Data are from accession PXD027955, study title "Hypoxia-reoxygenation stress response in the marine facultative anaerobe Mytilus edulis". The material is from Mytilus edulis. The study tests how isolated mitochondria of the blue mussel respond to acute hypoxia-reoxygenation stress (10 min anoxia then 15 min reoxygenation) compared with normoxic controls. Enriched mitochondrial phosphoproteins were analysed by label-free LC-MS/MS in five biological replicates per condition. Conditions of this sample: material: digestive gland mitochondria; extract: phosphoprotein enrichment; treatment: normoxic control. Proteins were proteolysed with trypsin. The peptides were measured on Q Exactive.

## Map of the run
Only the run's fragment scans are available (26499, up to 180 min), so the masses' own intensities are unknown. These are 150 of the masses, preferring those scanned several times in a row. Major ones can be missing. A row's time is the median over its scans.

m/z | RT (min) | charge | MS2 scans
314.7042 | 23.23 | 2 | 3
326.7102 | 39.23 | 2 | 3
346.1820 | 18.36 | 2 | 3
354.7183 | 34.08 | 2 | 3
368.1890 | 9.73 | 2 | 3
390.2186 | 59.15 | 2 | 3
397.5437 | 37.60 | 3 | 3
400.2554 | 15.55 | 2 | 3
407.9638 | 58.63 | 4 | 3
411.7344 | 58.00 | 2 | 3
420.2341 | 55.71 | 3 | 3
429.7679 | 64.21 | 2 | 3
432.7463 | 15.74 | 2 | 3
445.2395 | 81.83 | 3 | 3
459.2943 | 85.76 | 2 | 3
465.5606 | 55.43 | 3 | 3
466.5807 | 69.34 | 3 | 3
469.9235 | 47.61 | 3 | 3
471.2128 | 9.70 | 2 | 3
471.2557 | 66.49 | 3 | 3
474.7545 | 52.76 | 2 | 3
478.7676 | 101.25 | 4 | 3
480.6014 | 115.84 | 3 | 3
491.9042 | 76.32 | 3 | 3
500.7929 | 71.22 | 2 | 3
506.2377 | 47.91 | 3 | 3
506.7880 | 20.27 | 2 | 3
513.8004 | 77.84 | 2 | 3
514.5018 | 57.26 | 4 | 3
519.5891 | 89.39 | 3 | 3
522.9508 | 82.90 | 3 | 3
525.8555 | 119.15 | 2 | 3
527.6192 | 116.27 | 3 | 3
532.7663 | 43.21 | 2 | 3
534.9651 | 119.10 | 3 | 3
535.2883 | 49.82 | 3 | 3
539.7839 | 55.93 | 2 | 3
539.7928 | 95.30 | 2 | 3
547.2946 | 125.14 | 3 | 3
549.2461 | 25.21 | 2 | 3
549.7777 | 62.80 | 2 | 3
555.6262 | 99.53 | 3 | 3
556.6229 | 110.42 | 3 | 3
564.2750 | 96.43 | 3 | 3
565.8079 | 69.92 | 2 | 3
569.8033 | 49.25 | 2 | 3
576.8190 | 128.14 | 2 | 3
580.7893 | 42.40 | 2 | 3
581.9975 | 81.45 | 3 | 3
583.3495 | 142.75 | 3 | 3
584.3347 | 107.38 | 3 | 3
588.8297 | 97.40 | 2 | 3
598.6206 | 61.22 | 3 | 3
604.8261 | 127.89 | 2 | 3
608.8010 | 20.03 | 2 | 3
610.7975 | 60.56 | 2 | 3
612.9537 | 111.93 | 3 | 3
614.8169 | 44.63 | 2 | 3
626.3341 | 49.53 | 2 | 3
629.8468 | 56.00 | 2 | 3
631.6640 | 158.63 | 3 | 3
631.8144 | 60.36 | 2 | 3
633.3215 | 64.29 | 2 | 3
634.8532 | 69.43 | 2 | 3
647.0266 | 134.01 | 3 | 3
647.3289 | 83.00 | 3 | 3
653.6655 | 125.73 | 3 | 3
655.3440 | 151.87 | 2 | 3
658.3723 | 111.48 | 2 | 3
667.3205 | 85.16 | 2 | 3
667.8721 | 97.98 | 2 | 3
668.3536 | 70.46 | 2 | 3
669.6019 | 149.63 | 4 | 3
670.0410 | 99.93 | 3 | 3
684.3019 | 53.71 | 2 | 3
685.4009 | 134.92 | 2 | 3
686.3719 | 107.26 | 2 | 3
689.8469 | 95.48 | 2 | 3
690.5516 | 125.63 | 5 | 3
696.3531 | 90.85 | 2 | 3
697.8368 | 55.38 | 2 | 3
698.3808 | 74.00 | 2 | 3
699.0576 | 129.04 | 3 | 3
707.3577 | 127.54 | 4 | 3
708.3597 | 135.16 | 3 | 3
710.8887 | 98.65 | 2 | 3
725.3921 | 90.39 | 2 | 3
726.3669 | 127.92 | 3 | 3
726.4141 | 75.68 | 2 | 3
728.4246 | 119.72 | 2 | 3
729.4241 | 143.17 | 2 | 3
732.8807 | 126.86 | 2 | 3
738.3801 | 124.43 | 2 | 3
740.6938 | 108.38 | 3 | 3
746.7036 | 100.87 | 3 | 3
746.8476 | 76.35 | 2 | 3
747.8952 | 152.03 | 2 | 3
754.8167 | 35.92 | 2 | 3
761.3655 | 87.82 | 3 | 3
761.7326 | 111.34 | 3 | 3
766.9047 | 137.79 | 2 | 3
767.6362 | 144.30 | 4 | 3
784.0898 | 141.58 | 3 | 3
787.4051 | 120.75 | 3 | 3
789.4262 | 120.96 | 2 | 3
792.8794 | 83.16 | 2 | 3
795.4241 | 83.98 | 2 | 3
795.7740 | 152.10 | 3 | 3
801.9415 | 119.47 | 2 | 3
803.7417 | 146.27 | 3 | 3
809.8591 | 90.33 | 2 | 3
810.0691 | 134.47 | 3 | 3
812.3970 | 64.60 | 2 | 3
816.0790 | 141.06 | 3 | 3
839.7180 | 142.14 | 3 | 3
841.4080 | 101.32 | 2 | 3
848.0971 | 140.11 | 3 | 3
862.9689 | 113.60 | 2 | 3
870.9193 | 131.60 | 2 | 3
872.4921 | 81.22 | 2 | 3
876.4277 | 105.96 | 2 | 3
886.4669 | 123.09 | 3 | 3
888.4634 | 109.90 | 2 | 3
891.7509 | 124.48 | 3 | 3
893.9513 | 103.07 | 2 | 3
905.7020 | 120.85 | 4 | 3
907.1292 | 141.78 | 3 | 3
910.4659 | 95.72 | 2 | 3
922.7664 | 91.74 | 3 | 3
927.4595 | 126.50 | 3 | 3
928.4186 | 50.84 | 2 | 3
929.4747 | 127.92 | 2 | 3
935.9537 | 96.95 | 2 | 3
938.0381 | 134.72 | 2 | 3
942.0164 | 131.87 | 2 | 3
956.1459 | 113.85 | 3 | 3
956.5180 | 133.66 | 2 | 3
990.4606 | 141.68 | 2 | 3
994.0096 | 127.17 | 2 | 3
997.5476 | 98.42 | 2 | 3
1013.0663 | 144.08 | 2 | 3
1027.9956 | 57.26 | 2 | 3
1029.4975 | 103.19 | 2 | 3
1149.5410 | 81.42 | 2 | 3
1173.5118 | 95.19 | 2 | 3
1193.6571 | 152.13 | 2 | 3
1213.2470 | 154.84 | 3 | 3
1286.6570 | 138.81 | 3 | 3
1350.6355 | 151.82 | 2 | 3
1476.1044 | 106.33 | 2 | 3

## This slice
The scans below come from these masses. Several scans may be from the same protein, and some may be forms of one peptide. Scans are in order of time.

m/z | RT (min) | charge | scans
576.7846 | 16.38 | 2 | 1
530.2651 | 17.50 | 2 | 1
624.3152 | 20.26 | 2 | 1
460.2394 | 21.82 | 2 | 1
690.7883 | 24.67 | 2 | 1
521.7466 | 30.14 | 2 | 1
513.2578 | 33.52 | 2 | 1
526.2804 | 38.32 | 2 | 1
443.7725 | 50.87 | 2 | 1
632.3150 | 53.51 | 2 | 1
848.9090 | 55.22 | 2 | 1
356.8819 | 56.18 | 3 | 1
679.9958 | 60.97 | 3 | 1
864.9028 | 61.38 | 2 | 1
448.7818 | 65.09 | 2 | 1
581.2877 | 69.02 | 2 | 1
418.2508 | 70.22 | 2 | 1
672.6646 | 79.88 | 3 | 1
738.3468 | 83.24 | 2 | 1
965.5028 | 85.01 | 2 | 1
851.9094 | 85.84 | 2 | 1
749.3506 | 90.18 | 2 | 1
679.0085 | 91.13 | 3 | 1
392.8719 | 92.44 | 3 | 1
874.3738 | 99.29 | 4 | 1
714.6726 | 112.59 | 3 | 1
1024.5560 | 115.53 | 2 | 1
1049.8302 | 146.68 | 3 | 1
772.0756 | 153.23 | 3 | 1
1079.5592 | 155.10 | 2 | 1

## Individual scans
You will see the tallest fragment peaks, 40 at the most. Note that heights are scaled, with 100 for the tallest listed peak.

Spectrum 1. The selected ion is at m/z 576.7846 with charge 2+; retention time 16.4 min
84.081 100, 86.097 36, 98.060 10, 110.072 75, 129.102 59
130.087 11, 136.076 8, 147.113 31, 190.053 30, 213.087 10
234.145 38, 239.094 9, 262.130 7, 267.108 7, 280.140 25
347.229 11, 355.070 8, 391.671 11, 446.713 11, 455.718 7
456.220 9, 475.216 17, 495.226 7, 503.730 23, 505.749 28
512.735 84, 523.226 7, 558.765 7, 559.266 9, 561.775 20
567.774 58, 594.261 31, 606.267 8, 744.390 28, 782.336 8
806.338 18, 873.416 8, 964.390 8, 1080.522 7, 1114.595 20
Putative peptide: AAHENAPDISK (99%)
Source protein: CPE (MEDL_12590, A0A8S3QRX8)
Fragment ions:
K-NH3 immonium: 84.08
H immonium: 110.07
y1-H2O: 129.10
precursor-H2O²⁺: 567.77
y2: 234.15
L/I immonium: 86.10
y1: 147.11
b6: 594.26
y9²⁺: 505.75
y7: 744.39
b3: 280.14
b10²⁺: 503.73
b8: 806.34
y1-NH3: 130.09
y3: 347.23
int(PD): 213.09
b5: 523.23
b3-H2O: 262.13
int(HE): 267.11

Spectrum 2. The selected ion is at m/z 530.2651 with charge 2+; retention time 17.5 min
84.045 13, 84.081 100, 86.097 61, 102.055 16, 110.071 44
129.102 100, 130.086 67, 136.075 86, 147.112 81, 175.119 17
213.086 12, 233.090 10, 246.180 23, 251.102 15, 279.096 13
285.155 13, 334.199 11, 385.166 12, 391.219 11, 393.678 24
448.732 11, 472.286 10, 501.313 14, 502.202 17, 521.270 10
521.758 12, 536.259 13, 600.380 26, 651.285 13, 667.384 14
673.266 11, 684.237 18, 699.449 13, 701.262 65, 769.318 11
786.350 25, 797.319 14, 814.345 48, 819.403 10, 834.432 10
Putative peptide: YDNHGNIVK (99%)
Source protein: Dihydrolipoamide acetyltransferase component of pyruvate dehydrogenase complex (MEDL_43426, A0A8S3TA35)
Fragment ions:
K-NH3 immonium: 84.08
y1-H2O: 129.10
Y immonium: 136.08
y1: 147.11
y1-NH3: 130.09
b6: 701.26
L/I immonium: 86.10
b7: 814.35
H immonium: 110.07
a7: 786.35
y2: 246.18
b6-NH3: 684.24
a2: 251.10
y6: 667.38
b7-NH3: 797.32
b2: 279.10
int(GNI): 285.16
y8²⁺: 448.73
y7²⁺: 391.22
a6: 673.27
y6²⁺: 334.20

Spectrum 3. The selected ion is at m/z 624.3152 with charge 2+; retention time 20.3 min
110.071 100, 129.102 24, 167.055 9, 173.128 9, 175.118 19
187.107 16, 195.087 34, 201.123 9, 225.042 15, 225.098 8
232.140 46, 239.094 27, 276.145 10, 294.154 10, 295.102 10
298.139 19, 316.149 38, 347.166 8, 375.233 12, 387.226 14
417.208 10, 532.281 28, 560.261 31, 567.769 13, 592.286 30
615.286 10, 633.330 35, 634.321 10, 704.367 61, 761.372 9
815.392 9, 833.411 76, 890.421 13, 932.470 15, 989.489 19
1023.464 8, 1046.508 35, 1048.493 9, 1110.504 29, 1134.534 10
Putative peptide: LSDVEATGKDGR (99%)
Source protein: Dihydrolipoamide acetyltransferase component of pyruvate dehydrogenase complex (MEDL_43426, A0A8S3TA35)
Fragment ions:
y8: 833.41
y7: 704.37
y2: 232.14
b3: 316.15
y6: 633.33
y5: 532.28
y1: 175.12
b3-H2O: 298.14
y9: 932.47
y11²⁺: 567.77
y11: 1134.53
y8²⁺: 417.21
b2: 201.12
y8-H2O: 815.39
a2: 173.13
y3: 347.17

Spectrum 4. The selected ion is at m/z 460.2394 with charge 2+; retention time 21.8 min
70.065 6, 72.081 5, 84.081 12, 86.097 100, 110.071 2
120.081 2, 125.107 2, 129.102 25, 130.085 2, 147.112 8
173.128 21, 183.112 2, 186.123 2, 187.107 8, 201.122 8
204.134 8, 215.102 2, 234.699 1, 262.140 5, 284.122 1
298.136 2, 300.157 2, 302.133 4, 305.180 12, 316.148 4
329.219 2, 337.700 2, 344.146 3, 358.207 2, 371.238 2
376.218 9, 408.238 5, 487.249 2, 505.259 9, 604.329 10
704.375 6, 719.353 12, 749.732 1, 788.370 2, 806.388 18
Against scan 3, this peptide measures about 328.15 Da lighter. The peaks in common include that scan's b2 and b3. Moved by the same mass: that scan's y5 to 204.13 (y2 here), y6 to 305.18 (y3 here), y7 to 376.22 (y4 here), y8 to 505.26 (y5 here), y9 to 604.33 (y6 here).
Putative peptide: LSDVEATGK (99%)
Source protein: Dihydrolipoamide acetyltransferase component of pyruvate dehydrogenase complex (MEDL_43426, A0A8S3TA35)
Fragment ions:
L/I immonium: 86.10
y1-H2O: 129.10
a2: 173.13
y8: 806.39
y3: 305.18
y7: 719.35
K-NH3 immonium: 84.08
y6: 604.33
y4: 376.22
y5: 505.26
y2-NH3: 187.11
y1: 147.11
y2: 204.13
b2: 201.12
V immonium: 72.08
int(SDV): 302.13
b3: 316.15
int(DVE): 344.15
b3-H2O: 298.14
int(DV): 215.10
y8-H2O: 788.37
y1-NH3: 130.09
y5-H2O: 487.25
b2-H2O: 183.11
y2-H2O: 186.12
int(VEA): 300.16
y4-H2O: 358.21
int(SDV-H2O): 284.12

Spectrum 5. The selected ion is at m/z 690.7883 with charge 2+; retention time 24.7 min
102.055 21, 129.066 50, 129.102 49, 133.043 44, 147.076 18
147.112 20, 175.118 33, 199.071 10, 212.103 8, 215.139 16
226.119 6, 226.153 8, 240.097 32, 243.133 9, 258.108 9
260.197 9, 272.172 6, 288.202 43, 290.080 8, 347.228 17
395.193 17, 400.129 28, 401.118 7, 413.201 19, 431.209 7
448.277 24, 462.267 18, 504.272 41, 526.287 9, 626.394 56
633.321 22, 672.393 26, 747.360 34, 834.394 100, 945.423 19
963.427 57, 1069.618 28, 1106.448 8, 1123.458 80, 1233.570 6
Putative peptide: EQC(+57.02)ESNESELR (99%)
Source protein: PLXNA (MEDL_1020, A0A8S3PQ76)
Fragment ions:
y7: 834.39
y9: 1123.46
y8: 963.43
C(cam) immonium: 133.04
y2: 288.20
y4: 504.27
y6: 747.36
y1: 175.12
b2-H2O: 240.10
b3-H2O: 400.13
y5: 633.32
a1: 102.06
y8-H2O: 945.42
int(EL-CO): 215.14
b2: 258.11
int(EL): 243.13
int(C(+57.02)E): 290.08
y9-NH3: 1106.45
b3-NH3: 401.12

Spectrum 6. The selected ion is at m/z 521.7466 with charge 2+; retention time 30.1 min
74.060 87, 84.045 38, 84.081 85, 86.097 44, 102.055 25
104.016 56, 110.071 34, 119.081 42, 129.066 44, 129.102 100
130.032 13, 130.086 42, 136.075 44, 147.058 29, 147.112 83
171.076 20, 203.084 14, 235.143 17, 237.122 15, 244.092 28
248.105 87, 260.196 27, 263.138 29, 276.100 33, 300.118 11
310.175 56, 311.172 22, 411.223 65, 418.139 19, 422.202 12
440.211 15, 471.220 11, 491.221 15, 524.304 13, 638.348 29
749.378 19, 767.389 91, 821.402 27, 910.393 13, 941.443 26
Putative peptide: TC(+71.04)ENITYK (90%)
Source protein: Dihydrolipoamide acetyltransferase component of pyruvate dehydrogenase complex (MEDL_43426, A0A8S3TA35)
Fragment ions:
y1-H2O: 129.10
y6: 767.39
a1: 74.06
a2: 248.11
K-NH3 immonium: 84.08
y1: 147.11
y3: 411.22
y2: 310.18
L/I immonium: 86.10
Y immonium: 136.08
y1-NH3: 130.09
E-H2O immonium: 84.05
b2: 276.10
y5: 638.35
int(EN): 244.09
y7: 941.44
E immonium: 102.06
int(C(+71.04)EN): 418.14
y6-H2O: 749.38
y4: 524.30
y7²⁺: 471.22

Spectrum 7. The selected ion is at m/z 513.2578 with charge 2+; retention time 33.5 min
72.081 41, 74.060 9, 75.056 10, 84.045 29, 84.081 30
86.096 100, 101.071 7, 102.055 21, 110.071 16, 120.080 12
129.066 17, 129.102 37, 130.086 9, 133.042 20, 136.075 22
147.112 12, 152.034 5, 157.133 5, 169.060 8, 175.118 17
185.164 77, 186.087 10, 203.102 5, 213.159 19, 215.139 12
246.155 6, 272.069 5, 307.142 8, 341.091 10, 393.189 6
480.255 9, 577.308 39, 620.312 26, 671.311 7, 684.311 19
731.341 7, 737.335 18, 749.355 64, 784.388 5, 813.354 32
Putative peptide: VIEGAYM(+15.99)AR (99%)
Source protein: Dihydrolipoamide acetyltransferase component of pyruvate dehydrogenase complex (MEDL_43426, A0A8S3TA35)
Fragment ions:
L/I immonium: 86.10
a2: 185.16
y7-CH4SO: 749.36
V immonium: 72.08
y7: 813.35
E-H2O immonium: 84.05
y6-CH4SO: 620.31
Y immonium: 136.08
E immonium: 102.06
y6: 684.31
b2: 213.16
int(GA): 129.07
y1: 175.12
int(GA-CO): 101.07
y2: 246.16
y3: 393.19

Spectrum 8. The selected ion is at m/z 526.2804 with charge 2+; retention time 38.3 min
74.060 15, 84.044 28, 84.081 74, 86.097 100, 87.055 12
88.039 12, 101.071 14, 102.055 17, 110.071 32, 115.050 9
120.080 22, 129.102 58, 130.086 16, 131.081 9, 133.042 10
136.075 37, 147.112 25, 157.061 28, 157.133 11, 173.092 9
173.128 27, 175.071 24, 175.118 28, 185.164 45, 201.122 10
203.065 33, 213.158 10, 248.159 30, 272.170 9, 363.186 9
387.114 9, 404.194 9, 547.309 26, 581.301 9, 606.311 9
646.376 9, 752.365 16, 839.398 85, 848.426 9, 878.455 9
Putative peptide: VLSGNYGSVR (90%)
Source protein: GPAT1_2 (MEDL_51170, A0A8S3TXP2)
Fragment ions:
L/I immonium: 86.10
y8: 839.40
a2: 185.16
Y immonium: 136.08
y1: 175.12
y7: 752.37
N immonium: 87.06
b2: 213.16
y5: 581.30
Likely co-fragmented peptide: SDDSVALDTK [z=2] - y1 147.11, b2 203.07, y2 248.16, y3 363.19, y5 547.31, y6 646.38, y8 848.43

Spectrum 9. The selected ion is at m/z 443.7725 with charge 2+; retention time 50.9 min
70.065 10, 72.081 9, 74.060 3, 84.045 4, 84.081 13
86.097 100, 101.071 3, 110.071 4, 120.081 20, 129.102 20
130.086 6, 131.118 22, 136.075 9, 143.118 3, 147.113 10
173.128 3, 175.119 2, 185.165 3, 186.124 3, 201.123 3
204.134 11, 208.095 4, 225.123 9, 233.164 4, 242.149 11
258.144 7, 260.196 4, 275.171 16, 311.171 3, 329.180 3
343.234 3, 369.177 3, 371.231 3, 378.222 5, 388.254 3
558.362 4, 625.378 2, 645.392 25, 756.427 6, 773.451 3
Putative peptide: LQSLGLAGK (99%)
Source protein: Dihydrolipoamide acetyltransferase component of pyruvate dehydrogenase complex (MEDL_43426, A0A8S3TA35)
Fragment ions:
L/I immonium: 86.10
y7: 645.39
y1-H2O: 129.10
y3: 275.17
K-NH3 immonium: 84.08
b2: 242.15
y2: 204.13
y1: 147.11
b2-NH3: 225.12
y3-NH3: 258.14
y1-NH3: 130.09
y8-NH3: 756.43
y8-H2O²⁺: 378.22
y6: 558.36
Q-NH3 immonium: 84.05
y2-H2O: 186.12
b3: 329.18
y4: 388.25
int(SL-CO): 173.13
y4-NH3: 371.23
y8: 773.45
int(SL): 201.12
Q immonium: 101.07
b3-H2O: 311.17

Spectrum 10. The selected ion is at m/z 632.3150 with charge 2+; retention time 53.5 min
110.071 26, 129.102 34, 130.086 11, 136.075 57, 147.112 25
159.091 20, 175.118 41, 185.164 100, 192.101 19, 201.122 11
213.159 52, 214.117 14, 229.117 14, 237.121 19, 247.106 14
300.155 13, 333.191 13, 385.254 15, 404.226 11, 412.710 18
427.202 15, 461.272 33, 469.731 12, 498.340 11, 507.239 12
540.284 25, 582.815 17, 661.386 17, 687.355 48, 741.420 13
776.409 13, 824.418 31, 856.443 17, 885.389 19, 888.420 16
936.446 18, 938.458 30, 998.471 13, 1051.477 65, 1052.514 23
Putative peptide: VLDC(+57.02)DTVSQVK (99%)
Source protein: PLXNA (MEDL_1020, A0A8S3PQ76)
Fragment ions:
a2: 185.16
y9: 1051.48
b2: 213.16
y1-H2O: 129.10
y4: 461.27
y1: 147.11
y8: 936.45
y6: 661.39
y7: 776.41
y1-NH3: 130.09
Likely co-fragmented peptide: VLLNHFIHDR [z=2] - y1 175.12, y3 427.20, y4 540.28, y5 687.36, y6 824.42, y7 938.46

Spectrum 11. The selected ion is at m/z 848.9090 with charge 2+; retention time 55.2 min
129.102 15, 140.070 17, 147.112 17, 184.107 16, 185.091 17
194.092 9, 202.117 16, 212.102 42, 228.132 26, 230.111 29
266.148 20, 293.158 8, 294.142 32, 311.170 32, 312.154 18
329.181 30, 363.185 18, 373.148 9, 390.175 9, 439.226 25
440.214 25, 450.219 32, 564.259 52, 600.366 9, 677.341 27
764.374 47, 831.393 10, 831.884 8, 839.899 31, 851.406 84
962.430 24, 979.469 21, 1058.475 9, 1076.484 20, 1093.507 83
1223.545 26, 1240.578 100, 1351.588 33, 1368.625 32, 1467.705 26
Putative peptide: QTVQFNQSSLNSSEK (99%)
Source protein: PLXNA (MEDL_1020, A0A8S3PQ76)
Fragment ions:
y11: 1240.58
y8: 851.41
y10: 1093.51
y5: 564.26
y7: 764.37
b2-H2O: 212.10
y12-NH3: 1351.59
y4: 450.22
b3-H2O: 311.17
y12: 1368.63
precursor-H2O²⁺: 839.90
b3: 329.18
b2: 230.11
y6: 677.34
y11-NH3: 1223.55
y13: 1467.71
int(VQ): 228.13
b4-NH3: 440.21
b4-H2O: 439.23
y9-NH3: 962.43
y9: 979.47
y10-NH3: 1076.48
b3-NH3: 312.15
y3: 363.19
y1: 147.11
a2: 202.12
y1-H2O: 129.10
int(QFN): 390.18

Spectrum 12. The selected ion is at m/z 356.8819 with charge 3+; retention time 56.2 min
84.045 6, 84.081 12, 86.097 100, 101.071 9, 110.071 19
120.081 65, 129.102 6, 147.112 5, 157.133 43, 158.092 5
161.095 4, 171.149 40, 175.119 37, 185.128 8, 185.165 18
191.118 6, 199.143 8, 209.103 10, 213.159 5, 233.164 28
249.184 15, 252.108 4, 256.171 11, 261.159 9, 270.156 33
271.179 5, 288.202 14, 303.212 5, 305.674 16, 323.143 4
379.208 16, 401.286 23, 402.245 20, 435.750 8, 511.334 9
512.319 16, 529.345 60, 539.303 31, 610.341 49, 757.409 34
Putative peptide: VVLFAHNLR (99%)
Source protein: PLXNA (MEDL_1020, A0A8S3PQ76)
Fragment ions:
L/I immonium: 86.10
F immonium: 120.08
y5: 610.34
a2: 171.15
y1: 175.12
y6: 757.41
y4²⁺: 270.16
y4: 539.30
int(LF-CO): 233.16
y3: 402.25
H immonium: 110.07
int(VL-CO): 185.17
y5²⁺: 305.67
y6²⁺: 379.21
b5-H2O: 512.32
y2: 288.20
int(AH): 209.10
int(LF): 261.16
b2: 199.14
y7²⁺: 435.75
int(VL): 213.16
y1-NH3: 158.09
y2-NH3: 271.18
int(AHN): 323.14
int(HN): 252.11

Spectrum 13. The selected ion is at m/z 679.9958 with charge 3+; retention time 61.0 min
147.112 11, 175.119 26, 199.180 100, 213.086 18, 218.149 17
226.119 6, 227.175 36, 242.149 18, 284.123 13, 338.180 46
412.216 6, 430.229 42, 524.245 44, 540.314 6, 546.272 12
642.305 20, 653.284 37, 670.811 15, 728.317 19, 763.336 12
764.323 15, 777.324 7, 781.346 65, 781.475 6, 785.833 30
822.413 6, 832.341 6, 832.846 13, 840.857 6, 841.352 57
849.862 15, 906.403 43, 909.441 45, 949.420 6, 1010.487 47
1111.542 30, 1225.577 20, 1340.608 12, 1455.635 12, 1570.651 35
Putative peptide: LILQDDDNTTKQEGEYR (99%)
Source protein: PLXNA (MEDL_1020, A0A8S3PQ76)
Fragment ions:
a2: 199.18
y6: 781.35
y14-NH3²⁺: 841.35
y8: 1010.49
y2: 338.18
y7: 909.44
y4: 524.25
y15²⁺: 906.40
y5: 653.28
b2: 227.18
y13: 1570.65
y9: 1111.54
y13²⁺: 785.83
y1: 175.12
y10: 1225.58
y12²⁺: 728.32
int(LQ): 242.15
y6-NH3: 764.32
y14²⁺: 849.86
y11²⁺: 670.81
y12: 1455.64
y6-H2O: 763.34
y11: 1340.61
y13-NH3²⁺: 777.32
y14-H2O²⁺: 840.86

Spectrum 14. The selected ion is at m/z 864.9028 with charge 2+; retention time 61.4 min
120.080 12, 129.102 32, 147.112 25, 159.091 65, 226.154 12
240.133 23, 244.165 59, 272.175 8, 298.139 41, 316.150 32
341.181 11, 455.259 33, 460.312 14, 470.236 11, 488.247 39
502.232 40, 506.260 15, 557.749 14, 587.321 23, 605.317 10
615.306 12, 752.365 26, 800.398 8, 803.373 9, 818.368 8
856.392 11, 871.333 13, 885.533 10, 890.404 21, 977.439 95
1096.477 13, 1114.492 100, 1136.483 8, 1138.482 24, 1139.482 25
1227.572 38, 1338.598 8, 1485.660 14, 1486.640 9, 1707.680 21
Putative peptide: DSIWLHSSSTC(+57.02)PNPK (99%)
Source protein: PLXNA (MEDL_1020, A0A8S3PQ76)
Fragment ions:
y10: 1114.49
y9: 977.44
W immonium: 159.09
y2: 244.17
b3-H2O: 298.14
b4: 502.23
y11: 1227.57
y4: 455.26
y1-H2O: 129.10
b3: 316.15
b6: 752.37
y1: 147.11
a5: 587.32
y8: 890.40
y10²⁺: 557.75
b13: 1485.66
y10-H2O: 1096.48
y2-H2O: 226.15
b5: 615.31
precursor-NH3²⁺: 856.39
y3-NH3: 341.18
y7: 803.37

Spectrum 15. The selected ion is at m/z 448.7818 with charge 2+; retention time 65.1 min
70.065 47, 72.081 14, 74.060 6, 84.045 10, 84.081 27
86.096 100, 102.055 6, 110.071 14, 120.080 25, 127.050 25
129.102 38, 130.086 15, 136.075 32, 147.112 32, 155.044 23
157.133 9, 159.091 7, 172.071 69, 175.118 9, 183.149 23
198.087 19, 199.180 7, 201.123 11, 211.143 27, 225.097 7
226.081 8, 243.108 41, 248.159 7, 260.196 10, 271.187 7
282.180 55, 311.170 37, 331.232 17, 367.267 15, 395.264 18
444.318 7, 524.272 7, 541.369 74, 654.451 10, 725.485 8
Putative peptide: GNALPLAIK (99%)
Source protein: PLXNA (MEDL_1020, A0A8S3PQ76)
Fragment ions:
L/I immonium: 86.10
y5: 541.37
b2: 172.07
int(ALP): 282.18
P immonium: 70.07
b3: 243.11
y1-H2O: 129.10
y1: 147.11
int(LP): 211.14
K-NH3 immonium: 84.08
int(LP-CO): 183.15
b2-NH3: 155.04
int(ALPL): 395.26
y3: 331.23
y1-NH3: 130.09
y2: 260.20
y6: 654.45
b3-NH3: 226.08
y7: 725.49
y5²⁺: 271.19
y4: 444.32
b3-H2O: 225.10

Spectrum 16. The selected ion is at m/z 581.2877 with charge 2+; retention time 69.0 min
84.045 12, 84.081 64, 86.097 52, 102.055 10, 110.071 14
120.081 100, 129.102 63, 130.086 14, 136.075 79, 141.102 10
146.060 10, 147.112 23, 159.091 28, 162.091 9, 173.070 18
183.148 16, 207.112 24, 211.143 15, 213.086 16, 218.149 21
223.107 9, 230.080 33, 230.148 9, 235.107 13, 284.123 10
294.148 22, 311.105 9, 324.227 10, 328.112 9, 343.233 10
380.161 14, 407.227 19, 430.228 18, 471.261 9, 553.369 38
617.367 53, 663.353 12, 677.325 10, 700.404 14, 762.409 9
Putative peptide: FSYM(+15.99)PIIM(+15.99)K (99%)
Source protein: Dihydrolipoamide acetyltransferase component of pyruvate dehydrogenase complex (MEDL_43426, A0A8S3TA35)
Fragment ions:
F immonium: 120.08
Y immonium: 136.08
K-NH3 immonium: 84.08
y1-H2O: 129.10
y5: 617.37
L/I immonium: 86.10
y5-CH4SO: 553.37
a2: 207.11
y1: 147.11
y2: 294.15
y3: 407.23
int(PI-CO): 183.15
int(PI): 211.14
y6-CH4SO: 700.40
y1-NH3: 130.09
b3-H2O: 380.16
b2: 235.11
int(PII): 324.23
y3-CH4SO: 343.23
int(M(+15.99)PII): 471.26
y2-CH4SO: 230.15
int(YM(+15.99)): 311.11

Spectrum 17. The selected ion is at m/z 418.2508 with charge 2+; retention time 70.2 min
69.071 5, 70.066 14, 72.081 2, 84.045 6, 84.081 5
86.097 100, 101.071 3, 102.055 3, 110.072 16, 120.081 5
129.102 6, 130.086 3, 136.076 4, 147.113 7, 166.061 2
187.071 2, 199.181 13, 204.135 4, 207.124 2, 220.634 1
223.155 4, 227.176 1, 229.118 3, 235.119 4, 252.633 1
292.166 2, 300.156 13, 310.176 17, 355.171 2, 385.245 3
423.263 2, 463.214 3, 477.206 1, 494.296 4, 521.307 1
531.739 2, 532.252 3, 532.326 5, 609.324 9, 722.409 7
Putative peptide: ILDAIYK (99%)
Source protein: PLXNA (MEDL_1020, A0A8S3PQ76)
Fragment ions:
L/I immonium: 86.10
y2: 310.18
int(LDA): 300.16
a2: 199.18
y5: 609.32
y6: 722.41
y1: 147.11
y1-H2O: 129.10
K-NH3 immonium: 84.08
Y immonium: 136.08
y4: 494.30
y1-NH3: 130.09
int(LD): 229.12
int(DA): 187.07
y3: 423.26
y2-H2O: 292.17
b2: 227.18

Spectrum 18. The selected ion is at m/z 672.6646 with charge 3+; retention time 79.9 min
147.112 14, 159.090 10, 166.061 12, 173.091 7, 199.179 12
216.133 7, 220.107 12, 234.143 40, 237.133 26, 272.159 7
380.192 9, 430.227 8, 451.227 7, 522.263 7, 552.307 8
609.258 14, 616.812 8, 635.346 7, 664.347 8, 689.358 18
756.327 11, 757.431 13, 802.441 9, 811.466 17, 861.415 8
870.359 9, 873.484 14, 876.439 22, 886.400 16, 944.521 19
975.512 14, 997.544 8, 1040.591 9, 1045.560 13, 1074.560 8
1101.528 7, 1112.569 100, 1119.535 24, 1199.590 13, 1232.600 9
Putative peptide: VHQDEFNTTAALHELYK (99%)
Source protein: PLXNA (MEDL_1020, A0A8S3PQ76)
Fragment ions:
b2: 237.13
y8: 944.52
y5: 689.36
b5: 609.26
y7: 873.48
y1: 147.11
y9: 1045.56
b6: 756.33
int(LHE): 380.19
b7: 870.36
y6: 802.44
y4: 552.31
int(ALHE): 451.23
Likely co-fragmented peptide: LLGLREEWDSK [z=2] - y2 234.14, b7 811.47, b8 997.54, b9 1112.57, y9 1119.54

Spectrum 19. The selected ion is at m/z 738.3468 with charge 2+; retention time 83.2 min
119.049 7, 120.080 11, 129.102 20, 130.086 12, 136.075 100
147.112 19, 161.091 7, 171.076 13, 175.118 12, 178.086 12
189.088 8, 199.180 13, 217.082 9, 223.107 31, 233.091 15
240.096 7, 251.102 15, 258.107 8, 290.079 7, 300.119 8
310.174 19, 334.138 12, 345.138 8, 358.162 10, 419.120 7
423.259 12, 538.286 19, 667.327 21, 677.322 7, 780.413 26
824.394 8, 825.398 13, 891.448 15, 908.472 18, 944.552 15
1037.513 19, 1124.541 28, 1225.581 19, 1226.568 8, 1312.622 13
Putative peptide: YSTSEQLEDLYK (99%)
Source protein: Eukaryotic translation initiation factor 2 subunit 1 (MEDL_47404, A0A8S3TTB9)
Fragment ions:
Y immonium: 136.08
a2: 223.11
y9: 1124.54
y6: 780.41
y5: 667.33
y1-H2O: 129.10
y10: 1225.58
y1: 147.11
y4: 538.29
y8: 1037.51
y2: 310.17
y7: 908.47
b2: 251.10
b2-H2O: 233.09
y7-NH3: 891.45
y11: 1312.62
int(ST-H2O): 171.08
b3-H2O: 334.14
y1-NH3: 130.09
y3: 423.26
int(LED): 358.16
int(SE): 217.08
int(ST): 189.09
int(SEQ): 345.14
int(EQ): 258.11
int(EQ-H2O): 240.10
int(ST-CO): 161.09

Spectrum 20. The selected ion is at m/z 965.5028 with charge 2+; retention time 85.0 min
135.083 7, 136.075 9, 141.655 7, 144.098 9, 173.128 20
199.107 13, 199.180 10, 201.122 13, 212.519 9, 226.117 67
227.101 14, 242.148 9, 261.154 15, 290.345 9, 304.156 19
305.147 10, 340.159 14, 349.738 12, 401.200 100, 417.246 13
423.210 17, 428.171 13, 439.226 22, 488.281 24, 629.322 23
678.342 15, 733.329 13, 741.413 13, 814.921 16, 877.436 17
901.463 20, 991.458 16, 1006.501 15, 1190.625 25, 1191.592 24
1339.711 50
Putative peptide: TVTPQNVALEM(+15.99)EIAGVNK (90%)
Source protein: PLXNA (MEDL_1020, A0A8S3PQ76)
Fragment ions:
y13-CH4SO: 1339.71
y11: 1190.63
y5: 488.28
int(PQNV): 439.23
a2: 173.13
y8: 877.44
y15²⁺: 814.92
y9: 1006.50
y2: 261.15
int(PQN): 340.16
b2: 201.12
y4: 417.25
int(IAG): 242.15

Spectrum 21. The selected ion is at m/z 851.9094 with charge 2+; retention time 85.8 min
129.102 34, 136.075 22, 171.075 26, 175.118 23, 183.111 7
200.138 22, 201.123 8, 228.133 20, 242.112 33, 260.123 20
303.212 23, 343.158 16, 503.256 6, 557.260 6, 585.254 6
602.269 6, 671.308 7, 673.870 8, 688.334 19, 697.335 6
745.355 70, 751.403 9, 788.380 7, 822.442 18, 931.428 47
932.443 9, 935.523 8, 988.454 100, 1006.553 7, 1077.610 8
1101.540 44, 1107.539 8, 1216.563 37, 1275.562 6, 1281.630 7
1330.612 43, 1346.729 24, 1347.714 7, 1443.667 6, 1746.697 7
Putative peptide: TSALNDLGWGGQEAQR (99%)
Source protein: Beta-2-syntrophin,Beta-1-syntrophin,Alpha-1-syntr ophin (MEDL_50874, A0A8S3U8F3)
Fragment ions:
y9: 988.45
y7: 745.36
y8: 931.43
y10: 1101.54
y12: 1330.61
y11: 1216.56
b3-H2O: 242.11
b2-H2O: 171.08
y1: 175.12
int(LN-CO): 200.14
int(LN): 228.13
b3: 260.12
y6: 688.33
int(LND): 343.16
y6-NH3: 671.31
b6-NH3: 585.25
y4: 503.26
b6: 602.27

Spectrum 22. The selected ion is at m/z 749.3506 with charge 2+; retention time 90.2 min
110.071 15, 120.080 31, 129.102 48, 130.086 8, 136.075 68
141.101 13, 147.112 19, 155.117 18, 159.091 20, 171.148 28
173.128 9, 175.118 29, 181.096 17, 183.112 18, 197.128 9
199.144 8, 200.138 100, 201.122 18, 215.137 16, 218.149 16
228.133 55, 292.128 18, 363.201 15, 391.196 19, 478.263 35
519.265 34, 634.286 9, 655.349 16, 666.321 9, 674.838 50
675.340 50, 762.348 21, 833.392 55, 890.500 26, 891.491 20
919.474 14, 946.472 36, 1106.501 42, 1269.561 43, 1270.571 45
Putative peptide: NIYC(+57.02)IAQDTGWR with an M+1 precursor (99%)
Source protein: TLDc domain-containing protein (MEDL_43653, A0A8S3TBC5)
Fragment ions:
a2: 200.14
Y immonium: 136.08
b2: 228.13
y7: 833.39
y10 M+1: 1270.57
y10: 1269.56
y9: 1106.50
y8: 946.47
y4: 519.27
y1: 175.12
y6: 762.35
W immonium: 159.09
b3: 391.20
a3: 363.20
y5: 634.29

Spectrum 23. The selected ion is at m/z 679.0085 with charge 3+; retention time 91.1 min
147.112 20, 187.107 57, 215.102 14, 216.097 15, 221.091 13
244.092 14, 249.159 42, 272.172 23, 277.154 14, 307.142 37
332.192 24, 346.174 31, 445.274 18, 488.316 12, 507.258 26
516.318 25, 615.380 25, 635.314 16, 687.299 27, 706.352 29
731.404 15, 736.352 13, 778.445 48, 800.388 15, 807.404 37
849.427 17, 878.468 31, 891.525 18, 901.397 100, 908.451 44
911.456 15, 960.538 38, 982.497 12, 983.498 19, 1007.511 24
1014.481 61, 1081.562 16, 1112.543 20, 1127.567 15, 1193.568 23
Putative peptide: DVTANREDILTTAQSLC(+57.02)K (99%)
Source protein: GPAT1_2 (MEDL_51170, A0A8S3TXP2)
Fragment ions:
b8: 901.40
b9: 1014.48
a2: 187.11
y8: 908.45
y2: 307.14
y7: 807.40
y6: 706.35
y4: 507.26
y1: 147.11
y5: 635.31
int(QS): 216.10
b10: 1127.57
b2: 215.10

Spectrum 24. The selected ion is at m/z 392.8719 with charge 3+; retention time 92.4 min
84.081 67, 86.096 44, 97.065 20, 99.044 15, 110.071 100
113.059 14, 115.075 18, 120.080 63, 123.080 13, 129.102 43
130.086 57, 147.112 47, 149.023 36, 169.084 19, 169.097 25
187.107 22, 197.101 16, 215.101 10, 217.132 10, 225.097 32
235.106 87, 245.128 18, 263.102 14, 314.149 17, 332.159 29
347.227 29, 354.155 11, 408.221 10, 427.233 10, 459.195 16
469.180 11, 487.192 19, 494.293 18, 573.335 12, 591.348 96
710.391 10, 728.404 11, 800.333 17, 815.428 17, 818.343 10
Putative peptide: VDFSHPFSLK (99%)
Source protein: GPAT1_2 (MEDL_51170, A0A8S3TXP2)
Fragment ions:
H immonium: 110.07
y5: 591.35
int(FS): 235.11
K-NH3 immonium: 84.08
F immonium: 120.08
y1-NH3: 130.09
y1: 147.11
L/I immonium: 86.10
y1-H2O: 129.10
int(SH): 225.10
y3: 347.23
int(PFS): 332.16
a2: 187.11
int(DFSH): 487.19
y4: 494.29
int(PF): 245.13
y7: 815.43
int(PFS-H2O): 314.15
int(SH-CO): 197.10
int(DF): 263.10
y5-H2O: 573.34
y6: 728.40
y7²⁺: 408.22
int(PF-CO): 217.13
b2: 215.10
y6-H2O: 710.39

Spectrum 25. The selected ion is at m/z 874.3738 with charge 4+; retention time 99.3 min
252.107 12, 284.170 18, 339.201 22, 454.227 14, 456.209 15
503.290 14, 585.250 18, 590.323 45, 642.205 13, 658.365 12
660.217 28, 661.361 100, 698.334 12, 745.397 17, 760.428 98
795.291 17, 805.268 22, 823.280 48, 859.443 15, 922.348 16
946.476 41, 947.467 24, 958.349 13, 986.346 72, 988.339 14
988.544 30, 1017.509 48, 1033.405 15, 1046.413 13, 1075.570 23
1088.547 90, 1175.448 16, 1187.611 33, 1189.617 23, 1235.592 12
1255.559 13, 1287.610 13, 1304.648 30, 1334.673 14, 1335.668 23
Putative peptide: NHM(+15.99)C(+57.02)TYYPLQDC(+57.02)SETDEFVAASNSGGFLHK (90%)
Source protein: PLXNA (MEDL_1020, A0A8S3PQ76)
Fragment ions:
y11: 1088.55
b7: 986.35
y10: 1017.51
b6: 823.28
y9: 946.48
y12: 1187.61
b5: 660.22
y13 M+1: 1335.67
b6-H2O: 805.27
int(PLQ): 339.20
y2: 284.17
y7: 745.40
a6: 795.29
b7-CH4SO: 922.35
y8: 859.44
y13: 1334.67
int(PLQD): 454.23
b5-H2O: 642.21
a7: 958.35
b2: 252.11
y6: 658.37

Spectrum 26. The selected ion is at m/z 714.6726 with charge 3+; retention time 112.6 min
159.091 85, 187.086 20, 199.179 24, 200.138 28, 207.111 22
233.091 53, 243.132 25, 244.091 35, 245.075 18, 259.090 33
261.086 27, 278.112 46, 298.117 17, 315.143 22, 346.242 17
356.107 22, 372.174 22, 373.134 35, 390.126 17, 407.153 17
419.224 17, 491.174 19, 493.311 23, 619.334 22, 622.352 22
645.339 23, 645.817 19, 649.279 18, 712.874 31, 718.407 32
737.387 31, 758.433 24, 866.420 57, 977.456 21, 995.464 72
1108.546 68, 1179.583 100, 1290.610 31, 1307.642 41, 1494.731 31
Putative peptide: YNEELWQALEEDEFAKK (99%)
Source protein: PLXNA (MEDL_1020, A0A8S3PQ76)
Fragment ions:
y10: 1179.58
W immonium: 159.09
y8: 995.46
y9: 1108.55
y7: 866.42
b2: 278.11
y11: 1307.64
int(NE): 244.09
int(NEE): 373.13
int(EE): 259.09
y11-NH3: 1290.61
int(AK): 200.14
b2-NH3: 261.09
int(EL): 243.13
y4: 493.31
y5: 622.35
int(EEL): 372.17
int(WQ): 315.14
y8-H2O: 977.46
y11-NH3²⁺: 645.82
int(ED): 245.08
b5: 649.28
b3: 407.15
b3-NH3: 390.13
y3: 346.24

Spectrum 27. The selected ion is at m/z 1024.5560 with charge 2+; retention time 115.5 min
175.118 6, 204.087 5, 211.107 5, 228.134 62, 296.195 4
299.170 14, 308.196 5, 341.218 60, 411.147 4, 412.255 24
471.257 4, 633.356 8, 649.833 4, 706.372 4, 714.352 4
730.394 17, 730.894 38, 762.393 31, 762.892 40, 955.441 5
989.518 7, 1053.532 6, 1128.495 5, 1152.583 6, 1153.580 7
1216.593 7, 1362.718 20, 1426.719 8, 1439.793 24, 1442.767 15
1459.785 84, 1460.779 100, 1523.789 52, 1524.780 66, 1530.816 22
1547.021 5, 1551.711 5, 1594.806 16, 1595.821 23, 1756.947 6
Putative peptide: INLIAPPLYVM(+15.99)TTSTLER (99%)
Source protein: Eukaryotic translation initiation factor 2 subunit 1 (MEDL_47404, A0A8S3TTB9)
Fragment ions:
y13-CH4SO M+1: 1460.78
y13-CH4SO: 1459.79
y13 M+1: 1524.78
b2: 228.13
b3: 341.22
y13: 1523.79
y13²⁺ M+1: 762.89
y13²⁺: 762.39
int(NLIA): 412.26
y14 M+1: 1595.82
b14: 1530.82
y12-CH4SO: 1362.72
y13-CH4SO²⁺: 730.39
y14: 1594.81
y12: 1426.72
y10-CH4SO M+1: 1153.58
y9-CH4SO: 989.52
y10: 1216.59
y1: 175.12
y9: 1053.53
y10-CH4SO: 1152.58
b2-NH3: 211.11
int(PPL): 308.20
y6: 706.37
int(PPLY): 471.26

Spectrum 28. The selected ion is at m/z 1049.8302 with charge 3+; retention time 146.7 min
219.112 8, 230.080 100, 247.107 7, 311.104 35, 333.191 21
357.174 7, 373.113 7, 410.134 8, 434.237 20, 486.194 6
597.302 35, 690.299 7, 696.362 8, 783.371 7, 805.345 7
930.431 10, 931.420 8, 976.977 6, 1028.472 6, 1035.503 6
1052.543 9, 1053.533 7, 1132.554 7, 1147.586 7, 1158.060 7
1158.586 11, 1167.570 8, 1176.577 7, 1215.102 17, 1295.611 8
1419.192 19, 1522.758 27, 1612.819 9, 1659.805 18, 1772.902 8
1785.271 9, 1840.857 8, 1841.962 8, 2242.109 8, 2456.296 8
Putative peptide: YM(+15.99)FDFLDDQALLHNIQDQEVVYTWK (99%)
Source protein: PLXNA (MEDL_1020, A0A8S3PQ76)
Fragment ions:
y4: 597.30
b2: 311.10
y12: 1522.76
y2: 333.19
y3: 434.24
y23²⁺: 1419.19
y13: 1659.81
y8: 1052.54
int(M(+15.99)FD): 410.13
y10: 1295.61
y14: 1772.90
y5: 696.36
y9: 1167.57
y19²⁺: 1158.06
b2-CH4SO: 247.11
int(IQD): 357.17
y8-NH3: 1035.50

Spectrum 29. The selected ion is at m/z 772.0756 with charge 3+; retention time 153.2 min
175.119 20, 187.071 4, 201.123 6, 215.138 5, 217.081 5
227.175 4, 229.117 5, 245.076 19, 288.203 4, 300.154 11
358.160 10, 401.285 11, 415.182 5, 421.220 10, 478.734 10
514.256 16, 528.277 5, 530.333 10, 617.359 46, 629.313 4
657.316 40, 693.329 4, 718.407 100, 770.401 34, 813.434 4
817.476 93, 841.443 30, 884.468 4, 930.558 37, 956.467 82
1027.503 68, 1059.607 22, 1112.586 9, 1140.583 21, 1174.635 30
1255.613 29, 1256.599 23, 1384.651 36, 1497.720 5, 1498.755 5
Putative peptide: RLEEELADALDELVTSEILR (99%)
Source protein: GPAT1_2 (MEDL_51170, A0A8S3TXP2)
Fragment ions:
y6: 718.41
y7: 817.48
b8: 956.47
b9: 1027.50
y5: 617.36
b5: 657.32
y8: 930.56
b12: 1384.65
b6: 770.40
y10: 1174.64
b7: 841.44
b11: 1255.61
y9: 1059.61
b10: 1140.58
y1: 175.12
int(DE): 245.08
b9²⁺: 514.26
y3: 401.29
int(LAD): 300.15
b8²⁺: 478.73
int(LDE): 358.16
y4: 530.33
b7²⁺: 421.22
a10: 1112.59
int(VT): 201.12
int(DALD): 415.18
b4: 528.28
int(LD): 229.12
int(SE): 217.08
b13: 1497.72
int(IL): 227.18
int(AD): 187.07
y2: 288.20

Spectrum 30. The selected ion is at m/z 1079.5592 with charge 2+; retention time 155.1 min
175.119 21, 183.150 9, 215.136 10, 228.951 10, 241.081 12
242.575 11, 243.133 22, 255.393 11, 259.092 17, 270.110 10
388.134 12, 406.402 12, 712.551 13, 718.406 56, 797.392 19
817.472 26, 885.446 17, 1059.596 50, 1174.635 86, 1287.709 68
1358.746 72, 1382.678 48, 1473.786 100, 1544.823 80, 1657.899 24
Compared with scan 29, the neutral mass is about 156.10 Da lighter. The peaks in common include that scan's y1, y6, y7, y9 and y10.
Putative peptide: LEEELADALDELVTSEILR (99%)
Source protein: GPAT1_2 (MEDL_51170, A0A8S3TXP2)
Fragment ions:
y13: 1473.79
y10: 1174.64
y14: 1544.82
y12: 1358.75
y11: 1287.71
y6: 718.41
y9: 1059.60
y7: 817.47
y15: 1657.90
b2: 243.13
y1: 175.12
int(EE): 259.09
y16-NH3²⁺: 885.45
int(EEE): 388.13
int(EE-H2O): 241.08
a2: 215.14

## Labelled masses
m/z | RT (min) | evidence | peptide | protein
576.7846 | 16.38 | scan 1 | AAHENAPDISK | CPE (A0A8S3QRX8)
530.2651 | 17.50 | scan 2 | YDNHGNIVK | Dihydrolipoamide acetyltransferase component of pyruvate dehydrogenase complex (A0A8S3TA35)
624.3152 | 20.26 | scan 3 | LSDVEATGKDGR | Dihydrolipoamide acetyltransferase component of pyruvate dehydrogenase complex (A0A8S3TA35)
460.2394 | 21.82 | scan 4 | LSDVEATGK | Dihydrolipoamide acetyltransferase component of pyruvate dehydrogenase complex (A0A8S3TA35)
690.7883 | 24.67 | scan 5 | EQC(+57.02)ESNESELR | PLXNA (A0A8S3PQ76)
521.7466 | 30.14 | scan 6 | TC(+71.04)ENITYK | Dihydrolipoamide acetyltransferase component of pyruvate dehydrogenase complex (A0A8S3TA35)
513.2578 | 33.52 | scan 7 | VIEGAYM(+15.99)AR | Dihydrolipoamide acetyltransferase component of pyruvate dehydrogenase complex (A0A8S3TA35)
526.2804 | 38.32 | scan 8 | VLSGNYGSVR | GPAT1_2 (A0A8S3TXP2)
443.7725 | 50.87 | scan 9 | LQSLGLAGK | Dihydrolipoamide acetyltransferase component of pyruvate dehydrogenase complex (A0A8S3TA35)
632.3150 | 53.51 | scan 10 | VLDC(+57.02)DTVSQVK | PLXNA (A0A8S3PQ76)
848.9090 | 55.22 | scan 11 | QTVQFNQSSLNSSEK | PLXNA (A0A8S3PQ76)
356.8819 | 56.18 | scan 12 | VVLFAHNLR | PLXNA (A0A8S3PQ76)
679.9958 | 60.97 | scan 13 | LILQDDDNTTKQEGEYR | PLXNA (A0A8S3PQ76)
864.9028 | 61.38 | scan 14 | DSIWLHSSSTC(+57.02)PNPK | PLXNA (A0A8S3PQ76)
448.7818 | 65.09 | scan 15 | GNALPLAIK | PLXNA (A0A8S3PQ76)
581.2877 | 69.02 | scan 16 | FSYM(+15.99)PIIM(+15.99)K | Dihydrolipoamide acetyltransferase component of pyruvate dehydrogenase complex (A0A8S3TA35)
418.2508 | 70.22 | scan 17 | ILDAIYK | PLXNA (A0A8S3PQ76)
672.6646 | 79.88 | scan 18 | VHQDEFNTTAALHELYK | PLXNA (A0A8S3PQ76)
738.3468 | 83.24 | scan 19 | YSTSEQLEDLYK | Eukaryotic translation initiation factor 2 subunit 1 (A0A8S3TTB9)
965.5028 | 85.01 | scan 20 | TVTPQNVALEM(+15.99)EIAGVNK | PLXNA (A0A8S3PQ76)
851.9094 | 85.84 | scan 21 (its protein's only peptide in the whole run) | TSALNDLGWGGQEAQR | Beta-2-syntrophin,Beta-1-syntrophin,Alpha-1-syntr ophin (A0A8S3U8F3) (rests on one peptide)
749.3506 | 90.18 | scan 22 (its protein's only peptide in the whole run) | NIYC(+57.02)IAQDTGWR with an M+1 precursor | TLDc domain-containing protein (A0A8S3TBC5) (rests on one peptide)
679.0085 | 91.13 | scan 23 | DVTANREDILTTAQSLC(+57.02)K | GPAT1_2 (A0A8S3TXP2)
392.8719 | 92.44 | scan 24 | VDFSHPFSLK | GPAT1_2 (A0A8S3TXP2)
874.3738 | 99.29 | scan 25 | NHM(+15.99)C(+57.02)TYYPLQDC(+57.02)SETDEFVAASNSGGFLHK | PLXNA (A0A8S3PQ76)
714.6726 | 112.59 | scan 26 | YNEELWQALEEDEFAKK | PLXNA (A0A8S3PQ76)
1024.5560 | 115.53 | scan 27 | INLIAPPLYVM(+15.99)TTSTLER | Eukaryotic translation initiation factor 2 subunit 1 (A0A8S3TTB9)
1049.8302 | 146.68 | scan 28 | YM(+15.99)FDFLDDQALLHNIQDQEVVYTWK | PLXNA (A0A8S3PQ76)
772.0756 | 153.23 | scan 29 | RLEEELADALDELVTSEILR | GPAT1_2 (A0A8S3TXP2)
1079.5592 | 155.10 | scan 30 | LEEELADALDELVTSEILR | GPAT1_2 (A0A8S3TXP2)

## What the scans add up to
- Scans 2, 3, 4, 6, 7, 9 and 16: 7 peptides of Dihydrolipoamide acetyltransferase component of pyruvate dehydrogenase complex (MEDL_43426, A0A8S3TA35). These scans cover residues 193-204, 316-324, 343-350, 388-396, 443-451 and 465-473 of its 493 residues.
- Scans 5, 10, 11, 12, 13, 14, 15, 17, 18, 20, 25, 26 and 28: 13 peptides of PLXNA (MEDL_1020, A0A8S3PQ76). These scans cover residues 89-99, 236-265, 293-301, 413-427, 1102-1112, 1115-1121, 1154-1170, 1192-1206, 1227-1244, 1302-1335, 1435-1451 and 1456-1472 of its 1513 residues.
- Scans 8, 23, 24, 29 and 30: 5 peptides of GPAT1_2 (MEDL_51170, A0A8S3TXP2). These scans cover residues 166-185, 337-354 and 368-387 of its 464 residues.
- Scans 19 and 27: 2 peptides of Eukaryotic translation initiation factor 2 subunit 1 (MEDL_47404, A0A8S3TTB9). These scans cover residues 101-112 and 206-223 of its 309 residues.